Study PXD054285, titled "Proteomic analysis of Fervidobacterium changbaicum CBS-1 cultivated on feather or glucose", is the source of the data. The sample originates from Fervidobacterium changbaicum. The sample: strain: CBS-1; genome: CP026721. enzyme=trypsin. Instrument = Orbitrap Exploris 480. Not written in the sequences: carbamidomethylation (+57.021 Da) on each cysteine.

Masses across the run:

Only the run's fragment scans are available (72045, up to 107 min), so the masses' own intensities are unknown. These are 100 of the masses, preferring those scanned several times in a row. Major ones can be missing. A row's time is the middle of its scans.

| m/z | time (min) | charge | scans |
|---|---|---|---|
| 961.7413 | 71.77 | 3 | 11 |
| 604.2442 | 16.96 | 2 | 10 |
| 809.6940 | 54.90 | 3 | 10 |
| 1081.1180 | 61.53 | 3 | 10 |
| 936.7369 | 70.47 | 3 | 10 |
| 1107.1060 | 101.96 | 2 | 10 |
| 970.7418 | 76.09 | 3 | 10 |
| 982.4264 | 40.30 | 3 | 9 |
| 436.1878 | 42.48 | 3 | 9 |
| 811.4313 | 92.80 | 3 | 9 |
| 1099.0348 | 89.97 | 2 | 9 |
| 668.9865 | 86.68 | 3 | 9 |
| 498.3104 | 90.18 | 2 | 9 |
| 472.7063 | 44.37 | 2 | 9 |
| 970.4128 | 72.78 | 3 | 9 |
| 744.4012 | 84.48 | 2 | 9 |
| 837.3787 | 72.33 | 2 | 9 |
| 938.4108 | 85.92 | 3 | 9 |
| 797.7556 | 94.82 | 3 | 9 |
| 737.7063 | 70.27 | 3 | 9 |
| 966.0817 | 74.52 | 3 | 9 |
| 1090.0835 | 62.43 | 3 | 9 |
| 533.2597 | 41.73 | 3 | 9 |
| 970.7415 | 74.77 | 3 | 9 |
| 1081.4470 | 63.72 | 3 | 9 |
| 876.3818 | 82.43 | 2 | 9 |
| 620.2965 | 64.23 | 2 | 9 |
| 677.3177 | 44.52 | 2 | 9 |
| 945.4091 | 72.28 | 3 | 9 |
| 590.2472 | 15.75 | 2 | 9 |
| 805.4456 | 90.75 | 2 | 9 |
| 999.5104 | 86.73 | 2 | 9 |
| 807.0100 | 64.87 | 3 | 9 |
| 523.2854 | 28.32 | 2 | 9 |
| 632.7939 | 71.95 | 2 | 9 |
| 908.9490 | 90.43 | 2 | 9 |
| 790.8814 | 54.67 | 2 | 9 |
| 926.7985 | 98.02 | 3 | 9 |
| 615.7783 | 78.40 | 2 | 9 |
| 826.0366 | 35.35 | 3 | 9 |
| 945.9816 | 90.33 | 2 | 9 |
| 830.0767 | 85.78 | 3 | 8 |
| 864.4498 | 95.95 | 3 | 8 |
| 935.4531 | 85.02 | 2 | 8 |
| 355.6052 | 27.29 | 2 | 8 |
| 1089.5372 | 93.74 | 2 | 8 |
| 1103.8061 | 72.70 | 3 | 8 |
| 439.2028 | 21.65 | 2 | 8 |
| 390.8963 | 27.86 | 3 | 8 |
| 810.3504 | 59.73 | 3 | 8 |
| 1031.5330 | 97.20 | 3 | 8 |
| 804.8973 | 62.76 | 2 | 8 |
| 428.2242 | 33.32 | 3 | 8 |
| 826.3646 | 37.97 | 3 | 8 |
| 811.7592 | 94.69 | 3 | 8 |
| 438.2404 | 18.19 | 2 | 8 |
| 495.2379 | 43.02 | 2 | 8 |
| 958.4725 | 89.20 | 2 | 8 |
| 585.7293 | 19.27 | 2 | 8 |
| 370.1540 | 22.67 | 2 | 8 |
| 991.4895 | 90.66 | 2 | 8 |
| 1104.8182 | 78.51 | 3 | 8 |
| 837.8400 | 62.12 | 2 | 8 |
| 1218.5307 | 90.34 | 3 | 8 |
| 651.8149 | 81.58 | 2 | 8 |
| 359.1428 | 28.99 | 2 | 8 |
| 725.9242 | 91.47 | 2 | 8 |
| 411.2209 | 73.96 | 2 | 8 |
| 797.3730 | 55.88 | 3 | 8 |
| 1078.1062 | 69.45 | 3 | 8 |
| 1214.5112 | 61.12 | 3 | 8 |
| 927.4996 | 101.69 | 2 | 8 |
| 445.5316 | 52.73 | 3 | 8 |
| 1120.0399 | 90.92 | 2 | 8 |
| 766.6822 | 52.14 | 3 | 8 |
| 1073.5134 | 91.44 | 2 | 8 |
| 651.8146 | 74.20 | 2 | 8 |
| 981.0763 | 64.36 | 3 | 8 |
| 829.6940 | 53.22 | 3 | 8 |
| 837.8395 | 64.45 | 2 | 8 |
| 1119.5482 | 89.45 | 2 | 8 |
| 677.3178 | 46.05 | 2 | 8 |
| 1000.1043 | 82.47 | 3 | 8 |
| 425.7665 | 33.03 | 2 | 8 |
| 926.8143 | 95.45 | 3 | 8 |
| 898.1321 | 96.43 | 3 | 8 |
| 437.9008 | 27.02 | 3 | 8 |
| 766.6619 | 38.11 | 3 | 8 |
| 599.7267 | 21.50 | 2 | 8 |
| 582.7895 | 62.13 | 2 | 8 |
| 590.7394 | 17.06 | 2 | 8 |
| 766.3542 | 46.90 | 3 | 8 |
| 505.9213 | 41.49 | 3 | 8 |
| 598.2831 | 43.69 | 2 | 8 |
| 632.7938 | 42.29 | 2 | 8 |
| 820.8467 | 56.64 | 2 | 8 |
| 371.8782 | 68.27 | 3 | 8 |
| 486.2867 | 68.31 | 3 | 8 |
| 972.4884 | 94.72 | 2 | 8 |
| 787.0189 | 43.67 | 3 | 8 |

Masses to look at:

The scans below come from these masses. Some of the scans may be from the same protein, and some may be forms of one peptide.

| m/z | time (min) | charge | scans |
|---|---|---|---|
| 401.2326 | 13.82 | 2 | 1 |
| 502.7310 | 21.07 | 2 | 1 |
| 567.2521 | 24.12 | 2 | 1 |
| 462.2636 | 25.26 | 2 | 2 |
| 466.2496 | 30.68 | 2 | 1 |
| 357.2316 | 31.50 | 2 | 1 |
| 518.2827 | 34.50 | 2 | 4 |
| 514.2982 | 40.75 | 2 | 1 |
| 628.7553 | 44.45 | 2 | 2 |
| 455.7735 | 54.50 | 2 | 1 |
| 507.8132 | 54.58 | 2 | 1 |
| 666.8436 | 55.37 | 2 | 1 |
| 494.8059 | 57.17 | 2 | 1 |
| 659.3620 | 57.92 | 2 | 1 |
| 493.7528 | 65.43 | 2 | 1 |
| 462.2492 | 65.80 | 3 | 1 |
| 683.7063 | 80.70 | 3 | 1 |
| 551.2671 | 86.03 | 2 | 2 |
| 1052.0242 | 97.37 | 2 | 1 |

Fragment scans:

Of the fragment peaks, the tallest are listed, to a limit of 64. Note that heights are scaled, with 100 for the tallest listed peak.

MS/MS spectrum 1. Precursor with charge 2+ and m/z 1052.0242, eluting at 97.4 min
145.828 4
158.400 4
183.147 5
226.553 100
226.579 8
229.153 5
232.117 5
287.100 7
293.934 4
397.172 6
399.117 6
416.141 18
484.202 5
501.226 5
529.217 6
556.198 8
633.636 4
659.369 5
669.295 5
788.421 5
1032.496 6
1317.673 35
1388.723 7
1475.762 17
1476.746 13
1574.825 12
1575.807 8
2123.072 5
Fragment assignments: y6 = 659.369; y7 +E = 788.421; y11 = 1317.673; y12 +A = 1388.723; y13 +S = 1475.762; y14 +V = 1574.825; b3 +DGN = 287.100; b4 +E = 416.141; b5 +I = 529.217; b4-NH3 = 399.117
Suggested sequence: DGNEIVSAPVWFETNSPIK
Match confidence: 90%
Other candidates: nothing close

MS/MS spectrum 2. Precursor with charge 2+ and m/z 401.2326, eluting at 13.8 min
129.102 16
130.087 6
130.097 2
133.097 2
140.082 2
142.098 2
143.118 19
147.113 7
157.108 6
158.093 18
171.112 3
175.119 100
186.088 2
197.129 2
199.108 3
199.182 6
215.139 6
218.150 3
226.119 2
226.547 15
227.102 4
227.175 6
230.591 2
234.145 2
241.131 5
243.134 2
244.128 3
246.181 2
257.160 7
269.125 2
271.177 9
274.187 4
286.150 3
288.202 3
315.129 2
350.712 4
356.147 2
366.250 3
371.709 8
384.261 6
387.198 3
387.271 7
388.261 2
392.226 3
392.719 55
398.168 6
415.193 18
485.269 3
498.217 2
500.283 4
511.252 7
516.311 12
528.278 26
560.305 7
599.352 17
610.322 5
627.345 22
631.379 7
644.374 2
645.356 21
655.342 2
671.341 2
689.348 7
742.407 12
Fragment assignments: y1 +R = 175.119; y2 +V = 274.187; y3 +I = 387.271; b4 = 415.193; b5 +I = 528.278; b6 +V = 627.345; y1-H2O = 157.108; y1-NH3 = 158.093; y2-NH3 = 257.160; y5-H2O^2 = 271.177; b4-NH3 = 398.168; b5-NH3 = 511.252; b6-NH3 = 610.322; a4 = 387.198; a5 = 500.283; a6 = 599.352; precursor-H2O^2 = 392.226; precursor-NH3^2 = 392.719
Suggested sequence: QNTAIVR
Match confidence: 50%
Other candidates: nothing close

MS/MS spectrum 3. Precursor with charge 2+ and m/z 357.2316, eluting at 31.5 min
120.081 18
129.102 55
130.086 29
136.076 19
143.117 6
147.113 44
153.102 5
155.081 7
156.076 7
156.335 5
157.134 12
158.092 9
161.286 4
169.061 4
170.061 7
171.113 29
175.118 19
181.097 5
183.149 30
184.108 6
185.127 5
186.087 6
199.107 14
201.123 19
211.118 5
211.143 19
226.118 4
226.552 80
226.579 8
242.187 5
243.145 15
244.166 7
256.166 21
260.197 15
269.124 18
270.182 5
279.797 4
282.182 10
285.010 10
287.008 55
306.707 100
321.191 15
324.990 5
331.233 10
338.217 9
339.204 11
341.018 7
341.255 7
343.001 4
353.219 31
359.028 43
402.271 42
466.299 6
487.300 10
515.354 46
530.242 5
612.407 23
Fragment assignments: y1 +K = 147.113; y2 +I = 260.197; y3 +A = 331.233; y4 +A = 402.271; y5 +L = 515.354; y6 +P = 612.407; y6^2 = 306.707; b2 +TP = 199.107; y1-H2O = 129.102; y1-NH3 = 130.086; y2-H2O = 242.187; b2-H2O = 181.097; a2 = 171.113; internal LAA = 256.166; internal PLA = 282.182; internal PLAA = 353.219; internal PLAAI = 466.299
Suggested sequence: TPLAAIK
Match confidence: 95%
Other candidates: nothing close

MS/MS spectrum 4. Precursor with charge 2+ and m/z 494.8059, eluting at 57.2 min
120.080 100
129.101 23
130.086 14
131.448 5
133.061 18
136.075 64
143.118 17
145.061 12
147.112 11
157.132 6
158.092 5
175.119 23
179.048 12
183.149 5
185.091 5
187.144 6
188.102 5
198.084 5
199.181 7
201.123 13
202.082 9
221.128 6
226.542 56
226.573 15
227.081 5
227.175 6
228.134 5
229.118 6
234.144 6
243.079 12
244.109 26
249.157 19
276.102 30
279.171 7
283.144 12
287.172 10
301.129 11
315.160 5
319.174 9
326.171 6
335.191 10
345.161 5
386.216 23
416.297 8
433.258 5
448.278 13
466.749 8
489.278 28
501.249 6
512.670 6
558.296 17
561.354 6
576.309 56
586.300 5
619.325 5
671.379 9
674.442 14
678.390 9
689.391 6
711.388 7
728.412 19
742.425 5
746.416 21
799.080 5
Fragment assignments: y1 +K = 147.112; y2 +S = 234.144; y3 +T = 335.191; y4 +I = 448.278; y5 +I = 561.354; y6 +L = 674.442; b2 +SG = 145.061; b3 +G = 202.082; y1-H2O = 129.101; y1-NH3 = 130.086
Suggested sequence: SGGILIITSK
Match confidence: 90%
Other candidates: nothing close

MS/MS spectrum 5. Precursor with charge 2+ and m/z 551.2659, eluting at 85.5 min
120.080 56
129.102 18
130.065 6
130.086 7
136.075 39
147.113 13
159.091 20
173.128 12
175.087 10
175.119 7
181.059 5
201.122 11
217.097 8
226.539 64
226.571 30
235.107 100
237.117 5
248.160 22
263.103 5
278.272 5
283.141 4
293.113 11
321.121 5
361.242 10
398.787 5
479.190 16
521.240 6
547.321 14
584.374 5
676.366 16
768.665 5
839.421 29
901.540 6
Fragment assignments: y1 +K = 147.113; y2 +T = 248.160; y3 +I = 361.242; y4 +W = 547.321; y5 +E = 676.366; y6 +Y = 839.421; b2 +DF = 263.103; y1-H2O = 129.102; y1-NH3 = 130.086; a2 = 235.107; internal YE = 293.113; internal YEW = 479.190; imm F = 120.080; imm Y = 136.075; imm W = 159.091
Suggested sequence: DFYEWITK
Match confidence: 98%
Other candidates: nothing close

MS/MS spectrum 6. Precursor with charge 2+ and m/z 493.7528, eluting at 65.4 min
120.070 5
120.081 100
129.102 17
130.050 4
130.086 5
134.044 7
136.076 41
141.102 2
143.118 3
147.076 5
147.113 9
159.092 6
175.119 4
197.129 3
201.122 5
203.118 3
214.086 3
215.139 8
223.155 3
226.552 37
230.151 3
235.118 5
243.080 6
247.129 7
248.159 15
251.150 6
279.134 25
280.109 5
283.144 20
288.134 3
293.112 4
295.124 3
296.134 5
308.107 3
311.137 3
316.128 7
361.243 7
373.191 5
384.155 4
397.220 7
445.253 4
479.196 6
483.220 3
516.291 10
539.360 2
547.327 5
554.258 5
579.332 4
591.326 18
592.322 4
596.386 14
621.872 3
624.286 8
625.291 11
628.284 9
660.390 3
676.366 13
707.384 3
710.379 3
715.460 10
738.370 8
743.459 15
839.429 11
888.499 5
Compared with scan 5, the neutral mass is about 115.03 Da lighter. Recurring here: scan 5's y1, y2, y3, y4, y5 and y6.
Fragment assignments: y1 +K = 147.113; y2 +T = 248.159; y3 +I = 361.243; y4 +W = 547.327; y5 +E = 676.366; y6 +Y = 839.429; b2 +FY = 311.137; y1-H2O = 129.102; y1-NH3 = 130.086; y2-H2O = 230.151; a2 = 283.144; internal IT-H2O = 197.129; internal IT = 215.139; internal EW-CO = 288.134; internal YE = 293.112; internal EW = 316.128; internal YEW = 479.196; imm F = 120.081; imm Y = 136.076; imm W = 159.092
Suggested sequence: FYEWITK
Match confidence: 95%
Other candidates: nothing close

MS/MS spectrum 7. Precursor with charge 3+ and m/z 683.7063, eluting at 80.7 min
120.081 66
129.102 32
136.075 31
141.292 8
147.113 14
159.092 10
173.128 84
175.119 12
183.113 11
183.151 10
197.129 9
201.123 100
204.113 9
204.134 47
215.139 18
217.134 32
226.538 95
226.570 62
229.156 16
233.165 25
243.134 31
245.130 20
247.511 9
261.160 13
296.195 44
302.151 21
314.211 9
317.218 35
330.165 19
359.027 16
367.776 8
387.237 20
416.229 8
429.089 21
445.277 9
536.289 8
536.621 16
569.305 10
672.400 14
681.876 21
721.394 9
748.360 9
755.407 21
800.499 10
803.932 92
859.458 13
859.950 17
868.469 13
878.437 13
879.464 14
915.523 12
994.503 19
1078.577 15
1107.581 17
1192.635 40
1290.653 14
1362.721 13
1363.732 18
Fragment assignments: y1 +K = 147.113; y2 +G = 204.134; y3 +L = 317.218; y4 +Q = 445.277; y6 +NI = 672.400; y7 +K = 800.499; y8 +D = 915.523; y9 +Y = 1078.577; y10 +N = 1192.635; y12 +GI = 1362.721; y12^2 = 681.876; y13^2 +F = 755.407; y14^2 +P = 803.932; b2 +IS = 201.123; b3 +L = 314.211; y1-H2O = 129.102; y15-H2O^2 = 859.458; y15-NH3^2 = 859.950; b2-H2O = 183.113; b3-H2O = 296.195; a2 = 173.128; internal LE-CO = 215.139; internal PF-CO = 217.134; internal LE = 243.134; internal PF = 245.130; internal PFG = 302.151; internal SLE = 330.165; imm F = 120.081; imm Y = 136.075; y12 isotope = 1363.732
Suggested sequence: ISLEPFGINYDKNIQLGK
Match confidence: 99%
Other candidates: nothing close

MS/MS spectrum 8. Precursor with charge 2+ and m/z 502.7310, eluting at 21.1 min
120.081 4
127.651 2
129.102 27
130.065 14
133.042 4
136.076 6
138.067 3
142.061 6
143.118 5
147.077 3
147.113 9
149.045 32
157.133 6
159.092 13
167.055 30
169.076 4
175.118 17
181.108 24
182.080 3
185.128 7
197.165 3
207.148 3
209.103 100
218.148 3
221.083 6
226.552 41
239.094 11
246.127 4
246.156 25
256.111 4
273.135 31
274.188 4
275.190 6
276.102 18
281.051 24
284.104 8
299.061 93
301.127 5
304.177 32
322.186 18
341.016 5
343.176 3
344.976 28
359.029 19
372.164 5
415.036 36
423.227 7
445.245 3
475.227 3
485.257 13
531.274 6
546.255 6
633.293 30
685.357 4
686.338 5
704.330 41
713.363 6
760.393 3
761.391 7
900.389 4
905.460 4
Fragment assignments: y1 +R = 175.118; y2 +A = 246.156; y4 +ND = 475.227; y5 +A = 546.255; y6 +S = 633.293; y7 +A = 704.330; b2 +NW = 301.127; b3 +A = 372.164; y3-H2O = 343.176; b2-NH3 = 284.104; a2 = 273.135; imm W = 159.092
Suggested sequence: NWASANDAR
Match confidence: 99%
Other candidates: nothing close

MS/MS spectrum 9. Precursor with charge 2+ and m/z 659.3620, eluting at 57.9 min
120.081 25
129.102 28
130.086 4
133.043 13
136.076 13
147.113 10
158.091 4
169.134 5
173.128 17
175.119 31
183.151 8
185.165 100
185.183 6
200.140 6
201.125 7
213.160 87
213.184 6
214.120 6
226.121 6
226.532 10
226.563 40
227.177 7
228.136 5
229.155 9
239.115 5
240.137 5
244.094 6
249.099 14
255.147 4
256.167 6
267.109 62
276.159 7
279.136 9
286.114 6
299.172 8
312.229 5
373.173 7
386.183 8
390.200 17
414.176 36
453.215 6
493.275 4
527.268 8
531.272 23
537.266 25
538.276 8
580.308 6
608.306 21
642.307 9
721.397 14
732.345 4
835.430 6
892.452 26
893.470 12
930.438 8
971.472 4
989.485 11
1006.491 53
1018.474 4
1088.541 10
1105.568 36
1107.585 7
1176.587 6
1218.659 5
Fragment assignments: y1 +K = 147.113; y2 +E = 276.159; y3 +N = 390.200; y4 +F = 537.266; y5 +A = 608.306; y6 +L = 721.397; y7 +N = 835.430; y8 +G = 892.452; y9 +N = 1006.491; y10 +V = 1105.568; y11 +L = 1218.659; b2 +VL = 213.160; b3 +V = 312.229; y1-H2O = 129.102; y1-NH3 = 130.086; y3-NH3 = 373.173; y9-NH3 = 989.485; y10-NH3 = 1088.541; b6-NH3 = 580.308; a2 = 185.165; internal NL-CO = 200.140; internal VN = 214.120; internal NL = 228.136; internal NE = 244.094; internal NGN = 286.114; internal NLA = 299.172; imm F = 120.081
Suggested sequence: VLVNGNLAFNEK
Match confidence: 99%
Other candidates: nothing close

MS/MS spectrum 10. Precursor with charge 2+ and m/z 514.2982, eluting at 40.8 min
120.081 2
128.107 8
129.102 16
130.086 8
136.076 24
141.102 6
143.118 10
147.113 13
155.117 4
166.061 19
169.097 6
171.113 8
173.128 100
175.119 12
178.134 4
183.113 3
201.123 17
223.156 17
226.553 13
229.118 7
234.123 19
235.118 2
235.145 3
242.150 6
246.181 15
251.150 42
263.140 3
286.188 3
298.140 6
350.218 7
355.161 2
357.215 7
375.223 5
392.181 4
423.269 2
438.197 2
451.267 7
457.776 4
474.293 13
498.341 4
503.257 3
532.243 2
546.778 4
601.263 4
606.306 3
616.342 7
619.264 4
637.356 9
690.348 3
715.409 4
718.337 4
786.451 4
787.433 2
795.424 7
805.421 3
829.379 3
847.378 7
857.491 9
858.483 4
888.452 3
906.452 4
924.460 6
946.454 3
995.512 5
Fragment assignments: y1 +R = 175.119; y4 +EQA = 503.257; y5 +L = 616.342; y6 +V = 715.409; y7 +A = 786.451; y8 +A = 857.491; b2 +AV = 171.113; b3 +A = 242.150; a2 = 143.118
Suggested sequence: AVAAVLEQAR
Match confidence: 90%
Other candidates: nothing close
Another precursor seems to contribute: TVLHPAEGTYVEVK, 3+, precursor 514.94. Ions: y1 = 147.113; b2 = 201.123; y2 = 246.181; y3 = 375.223; b4 = 451.267; y4 = 474.293; y5 = 637.356; y7 = 795.424; b8 = 805.421

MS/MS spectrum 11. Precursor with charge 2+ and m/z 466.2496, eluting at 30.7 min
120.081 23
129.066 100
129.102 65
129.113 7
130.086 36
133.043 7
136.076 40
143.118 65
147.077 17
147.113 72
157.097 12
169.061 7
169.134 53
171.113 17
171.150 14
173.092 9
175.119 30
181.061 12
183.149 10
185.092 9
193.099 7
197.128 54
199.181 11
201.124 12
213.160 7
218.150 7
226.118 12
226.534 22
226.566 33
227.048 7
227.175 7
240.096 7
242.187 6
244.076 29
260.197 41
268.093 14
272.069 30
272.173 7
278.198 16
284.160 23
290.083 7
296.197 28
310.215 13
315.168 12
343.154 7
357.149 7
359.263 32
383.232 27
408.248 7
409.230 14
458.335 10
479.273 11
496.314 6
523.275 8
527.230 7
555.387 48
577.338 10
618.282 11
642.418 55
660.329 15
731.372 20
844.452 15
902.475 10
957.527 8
Fragment assignments: y1 +K = 147.113; y2 +I = 260.197; y3 +V = 359.263; y4 +V = 458.335; y5 +P = 555.387; y5^2 = 278.198; y6 +S = 642.418; b2 +EC = 290.083; y1-H2O = 129.102; y1-NH3 = 130.086; y2-H2O = 242.187; b2-H2O = 272.069; internal SPV = 284.160; internal PVV = 296.197; internal SPVV = 383.232; imm C(cam) = 133.043
Suggested sequence: ECSPVVIK
Match confidence: 99%
Other candidates: nothing close

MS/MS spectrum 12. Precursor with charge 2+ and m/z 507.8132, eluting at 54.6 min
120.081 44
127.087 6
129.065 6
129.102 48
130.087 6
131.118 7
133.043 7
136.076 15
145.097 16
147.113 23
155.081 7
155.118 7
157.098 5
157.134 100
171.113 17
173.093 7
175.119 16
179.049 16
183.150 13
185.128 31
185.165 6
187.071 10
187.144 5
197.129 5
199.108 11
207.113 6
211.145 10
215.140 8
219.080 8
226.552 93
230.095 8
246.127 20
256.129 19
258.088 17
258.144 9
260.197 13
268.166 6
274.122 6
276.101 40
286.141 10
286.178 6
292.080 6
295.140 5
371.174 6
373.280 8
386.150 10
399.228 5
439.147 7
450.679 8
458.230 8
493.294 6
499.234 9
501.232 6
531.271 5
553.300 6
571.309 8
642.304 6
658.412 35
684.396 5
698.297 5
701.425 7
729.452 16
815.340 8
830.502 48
Fragment assignments: y1 +K = 147.113; y2 +I = 260.197; y3 +L = 373.280; y6 +GEV = 658.412; y7 +A = 729.452; y8 +T = 830.502; b2 +AI = 185.128; b3 +T = 286.178; y1-H2O = 129.102; y1-NH3 = 130.087; b3-H2O = 268.166; a2 = 157.134; internal GEV = 286.141
Suggested sequence: AITAGEVLIK
Match confidence: 95%
Other candidates: nothing close

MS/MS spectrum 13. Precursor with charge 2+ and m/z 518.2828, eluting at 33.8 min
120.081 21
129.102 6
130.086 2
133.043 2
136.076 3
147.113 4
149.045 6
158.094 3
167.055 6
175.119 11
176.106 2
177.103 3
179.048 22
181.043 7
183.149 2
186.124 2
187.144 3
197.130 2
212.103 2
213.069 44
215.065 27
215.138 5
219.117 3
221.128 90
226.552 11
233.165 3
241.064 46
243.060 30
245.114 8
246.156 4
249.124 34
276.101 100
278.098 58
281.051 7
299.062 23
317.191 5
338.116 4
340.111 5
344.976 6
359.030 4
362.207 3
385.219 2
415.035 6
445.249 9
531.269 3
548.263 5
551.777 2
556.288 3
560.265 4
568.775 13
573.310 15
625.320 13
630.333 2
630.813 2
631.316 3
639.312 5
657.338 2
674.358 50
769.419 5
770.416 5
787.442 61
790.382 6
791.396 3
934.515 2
Fragment assignments: y1 +R = 175.119; y2 +A = 246.156; y3 +A = 317.191; y4 +Q = 445.249; y5 +Q = 573.310; y6 +T = 674.358; y7 +L = 787.442; y8 +F = 934.515; b2 +TF = 249.124; b3 +L = 362.207; y1-NH3 = 158.094; y5-NH3 = 556.288; y7-NH3 = 770.416; y7-H2O^2 = 385.219; a2 = 221.128; imm F = 120.081
Suggested sequence: TFLTQQAAR
Match confidence: 99%
Other candidates: nothing close

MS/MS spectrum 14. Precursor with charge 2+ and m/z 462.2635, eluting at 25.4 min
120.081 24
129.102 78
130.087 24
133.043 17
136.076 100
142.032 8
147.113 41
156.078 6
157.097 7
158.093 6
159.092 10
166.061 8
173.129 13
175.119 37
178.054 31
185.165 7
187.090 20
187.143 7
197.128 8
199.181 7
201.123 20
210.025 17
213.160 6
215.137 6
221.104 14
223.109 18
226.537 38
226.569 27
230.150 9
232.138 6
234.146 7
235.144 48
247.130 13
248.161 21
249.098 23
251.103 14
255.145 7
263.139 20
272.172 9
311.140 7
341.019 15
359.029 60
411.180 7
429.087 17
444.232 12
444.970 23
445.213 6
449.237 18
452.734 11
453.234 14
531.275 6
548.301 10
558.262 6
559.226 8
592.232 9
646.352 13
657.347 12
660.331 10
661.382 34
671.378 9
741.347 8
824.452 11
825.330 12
Fragment assignments: y1 +K = 147.113; y2 +S = 234.146; y4 +SQ = 449.237; y5 +V = 548.301; y6 +I = 661.382; y7 +Y = 824.452; b2 +VY = 263.139; y1-H2O = 129.102; y1-NH3 = 130.087; y5-NH3 = 531.275; a2 = 235.144; imm Y = 136.076
Suggested sequence: VYIVSQSK
Match confidence: 99%
Other candidates: nothing close

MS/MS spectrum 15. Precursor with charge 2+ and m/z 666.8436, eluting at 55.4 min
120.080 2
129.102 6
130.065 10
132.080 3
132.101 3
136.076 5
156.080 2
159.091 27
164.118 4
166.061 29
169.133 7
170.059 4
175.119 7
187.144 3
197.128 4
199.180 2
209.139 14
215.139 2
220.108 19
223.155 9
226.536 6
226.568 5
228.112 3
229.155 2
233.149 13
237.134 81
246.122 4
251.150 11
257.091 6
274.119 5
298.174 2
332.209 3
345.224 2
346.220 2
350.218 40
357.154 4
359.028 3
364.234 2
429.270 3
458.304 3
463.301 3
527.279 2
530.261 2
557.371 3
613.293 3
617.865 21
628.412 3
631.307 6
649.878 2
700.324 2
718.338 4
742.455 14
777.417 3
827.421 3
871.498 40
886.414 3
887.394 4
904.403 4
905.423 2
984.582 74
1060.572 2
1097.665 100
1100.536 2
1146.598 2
Fragment assignments: none made
Suggested sequence: unassigned

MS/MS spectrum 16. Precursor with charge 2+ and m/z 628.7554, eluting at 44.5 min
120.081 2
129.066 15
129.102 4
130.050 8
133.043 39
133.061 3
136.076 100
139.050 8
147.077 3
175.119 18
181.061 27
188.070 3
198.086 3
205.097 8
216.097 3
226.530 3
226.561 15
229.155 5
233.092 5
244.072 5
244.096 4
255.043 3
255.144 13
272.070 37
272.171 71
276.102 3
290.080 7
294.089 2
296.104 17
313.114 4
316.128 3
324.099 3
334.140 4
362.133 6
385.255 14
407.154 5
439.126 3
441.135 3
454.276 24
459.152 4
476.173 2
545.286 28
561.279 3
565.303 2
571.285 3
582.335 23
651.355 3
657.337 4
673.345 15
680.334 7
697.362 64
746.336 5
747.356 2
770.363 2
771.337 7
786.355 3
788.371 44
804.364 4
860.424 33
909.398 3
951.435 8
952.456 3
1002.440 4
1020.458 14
Fragment assignments: none made
Suggested sequence: none found

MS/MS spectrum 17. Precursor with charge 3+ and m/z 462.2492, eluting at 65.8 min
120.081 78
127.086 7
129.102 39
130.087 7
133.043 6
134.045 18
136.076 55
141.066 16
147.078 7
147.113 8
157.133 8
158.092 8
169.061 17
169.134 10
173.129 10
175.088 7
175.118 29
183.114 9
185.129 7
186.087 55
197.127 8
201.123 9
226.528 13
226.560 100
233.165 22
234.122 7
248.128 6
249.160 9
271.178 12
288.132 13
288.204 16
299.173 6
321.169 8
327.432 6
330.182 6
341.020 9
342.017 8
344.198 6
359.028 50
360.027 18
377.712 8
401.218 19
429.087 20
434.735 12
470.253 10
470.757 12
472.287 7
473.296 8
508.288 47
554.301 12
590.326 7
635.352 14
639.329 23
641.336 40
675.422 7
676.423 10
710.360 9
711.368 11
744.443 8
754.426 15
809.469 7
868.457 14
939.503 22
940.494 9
Fragment assignments: y1 +R = 175.118; y2 +L = 288.204; y4 +HE = 554.301; y5 +S = 641.336; y5^2 = 321.169; y6 +I = 754.426; y6^2 = 377.712; y7 +N = 868.457; y7^2 = 434.735; y8 +A = 939.503; y8^2 = 470.253; b2 +AN = 186.087; y2-NH3 = 271.178; b2-NH3 = 169.061; a2 = 158.092; internal IAN = 299.173; imm F = 120.081
Suggested sequence: ANFIANISHELR
Match confidence: 99%
Other candidates: nothing close

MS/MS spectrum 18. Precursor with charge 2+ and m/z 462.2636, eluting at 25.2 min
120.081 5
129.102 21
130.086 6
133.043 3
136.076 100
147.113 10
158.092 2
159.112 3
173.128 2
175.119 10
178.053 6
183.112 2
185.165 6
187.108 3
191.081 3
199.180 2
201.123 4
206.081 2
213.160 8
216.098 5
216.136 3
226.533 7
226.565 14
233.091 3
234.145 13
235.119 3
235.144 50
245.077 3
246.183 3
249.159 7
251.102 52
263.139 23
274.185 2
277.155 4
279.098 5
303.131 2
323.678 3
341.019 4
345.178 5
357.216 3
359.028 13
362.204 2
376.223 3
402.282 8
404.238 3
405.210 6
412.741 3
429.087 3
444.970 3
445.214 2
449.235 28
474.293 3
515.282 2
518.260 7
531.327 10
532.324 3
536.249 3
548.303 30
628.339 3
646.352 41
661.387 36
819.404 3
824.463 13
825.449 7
The same precursor as scan 14 and at about the same time. Recurring here: that scan's b2, y1, y2, y4, y5 and y6.
Fragment assignments: y1 +K = 147.113; y2 +S = 234.145; y3 +Q = 362.204; y4 +S = 449.235; y5 +V = 548.303; y6 +I = 661.387; b2 +VY = 263.139; b3 +I = 376.223; y1-H2O = 129.102; y1-NH3 = 130.086; y2-H2O = 216.136; y3-NH3 = 345.178; a2 = 235.144; internal VS-CO = 159.112; internal IV-CO = 185.165; internal VS = 187.108; internal IV = 213.160; internal SQ = 216.098; internal YI-CO = 249.159; internal YI = 277.155; internal SQS = 303.131; imm Y = 136.076
Suggested sequence: VYIVSQSK
Match confidence: 99%
Other candidates: nothing close

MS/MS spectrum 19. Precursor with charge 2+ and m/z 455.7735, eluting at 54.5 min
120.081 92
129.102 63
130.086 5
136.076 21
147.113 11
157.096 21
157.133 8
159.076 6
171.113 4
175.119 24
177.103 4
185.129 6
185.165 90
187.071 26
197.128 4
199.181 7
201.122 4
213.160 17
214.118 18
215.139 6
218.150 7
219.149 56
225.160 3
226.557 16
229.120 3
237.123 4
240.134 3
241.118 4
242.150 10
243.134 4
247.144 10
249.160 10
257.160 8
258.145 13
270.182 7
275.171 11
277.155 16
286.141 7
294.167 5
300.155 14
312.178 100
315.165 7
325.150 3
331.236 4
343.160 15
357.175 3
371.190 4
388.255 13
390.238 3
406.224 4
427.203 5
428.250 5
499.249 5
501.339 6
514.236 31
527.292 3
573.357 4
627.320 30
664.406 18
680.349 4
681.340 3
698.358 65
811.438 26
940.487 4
Fragment assignments: y1 +K = 147.113; y2 +Q = 275.171; y3 +I = 388.255; y4 +I = 501.339; y5 +Y = 664.406; b2 +FV = 247.144; y1-H2O = 129.102; y1-NH3 = 130.086; y2-H2O = 257.160; y2-NH3 = 258.145; a2 = 219.149; internal YII = 390.238; imm F = 120.081; imm Y = 136.076
Suggested sequence: FVYIIQK
Match confidence: 85%
Other candidates: nothing close

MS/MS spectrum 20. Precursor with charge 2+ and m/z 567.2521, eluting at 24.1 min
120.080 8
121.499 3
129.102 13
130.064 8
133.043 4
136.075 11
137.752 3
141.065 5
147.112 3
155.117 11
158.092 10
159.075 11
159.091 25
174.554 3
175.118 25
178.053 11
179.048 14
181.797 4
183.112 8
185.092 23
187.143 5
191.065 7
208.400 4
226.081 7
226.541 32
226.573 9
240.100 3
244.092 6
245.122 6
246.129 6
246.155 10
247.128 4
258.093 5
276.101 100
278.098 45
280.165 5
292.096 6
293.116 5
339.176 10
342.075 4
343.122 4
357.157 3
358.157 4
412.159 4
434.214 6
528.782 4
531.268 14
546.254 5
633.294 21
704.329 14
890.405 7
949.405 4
Against scan 8, the neutral mass is about 129.04 Da heavier. Recurring here: scan 8's y1, y2, y5, y6 and y7.
Fragment assignments: y1 +R = 175.118; y2 +A = 246.155; y5 +AND = 546.254; y6 +S = 633.294; y7 +A = 704.329; y8 +W = 890.405; b2 +EN = 244.092; y1-NH3 = 158.092; b2-H2O = 226.081; b3-H2O = 412.159; imm W = 159.091
Suggested sequence: ENWASANDAR
Match confidence: 99%
Other candidates: nothing close

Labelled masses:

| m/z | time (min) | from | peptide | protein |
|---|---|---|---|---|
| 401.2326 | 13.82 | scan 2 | QNTAIVR (uncertain) | - |
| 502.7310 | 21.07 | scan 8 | NWASANDAR | Phosphotransferase (A0AAE5XC92) |
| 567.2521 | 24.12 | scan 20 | ENWASANDAR | Phosphotransferase (A0AAE5XC92) |
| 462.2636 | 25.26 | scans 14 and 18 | VYIVSQSK | Phosphotransferase (A0AAE5XC92) |
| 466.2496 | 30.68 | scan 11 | ECSPVVIK | histidine kinase (A0ABX5QTP2) |
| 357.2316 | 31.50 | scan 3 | TPLAAIK | histidine kinase (A0ABX5QTP2) |
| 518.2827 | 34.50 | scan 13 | TFLTQQAAR | Phosphotransferase (A0AAE5XC92) |
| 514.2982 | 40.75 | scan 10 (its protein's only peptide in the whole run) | AVAAVLEQAR | map (rests on one peptide) |
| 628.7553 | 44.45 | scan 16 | not assigned | - |
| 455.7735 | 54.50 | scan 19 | FVYIIQK | Phosphotransferase (A0AAE5XC92) |
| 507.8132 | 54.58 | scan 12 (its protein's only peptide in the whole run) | AITAGEVLIK | SIS domain-containing protein (A0ABX5QRP9) (rests on one peptide) |
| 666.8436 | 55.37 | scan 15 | not assigned | - |
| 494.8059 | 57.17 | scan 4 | SGGILIITSK | Phosphotransferase (A0AAE5XC92) |
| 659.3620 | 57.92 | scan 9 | VLVNGNLAFNEK | Phosphotransferase (A0AAE5XC92) |
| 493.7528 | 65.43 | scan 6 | FYEWITK | Phosphotransferase (A0AAE5XC92) |
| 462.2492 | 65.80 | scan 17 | ANFIANISHELR | histidine kinase (A0ABX5QTP2) |
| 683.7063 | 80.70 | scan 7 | ISLEPFGINYDKNIQLGK | Phosphotransferase (A0AAE5XC92) |
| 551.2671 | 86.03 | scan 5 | DFYEWITK | Phosphotransferase (A0AAE5XC92) |
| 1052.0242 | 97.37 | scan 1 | DGNEIVSAPVWFETNSPIK | Phosphotransferase (A0AAE5XC92) |

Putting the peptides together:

- Scans 1, 4, 5, 6, 7, 8, 9, 13, 14, 18, 19 and 20: 11 peptides of Phosphotransferase (CBS1_00655, A0AAE5XC92). These scans cover residues 77-85, 127-134, 209-218, 285-292, 321-346, 383-412 and 635-644 of its 773 residues.
- Scans 3, 11 and 17: 3 peptides of histidine kinase (CBS1_09150, A0ABX5QTP2). These scans cover residues 243-261 and 343-350 of its 468 residues.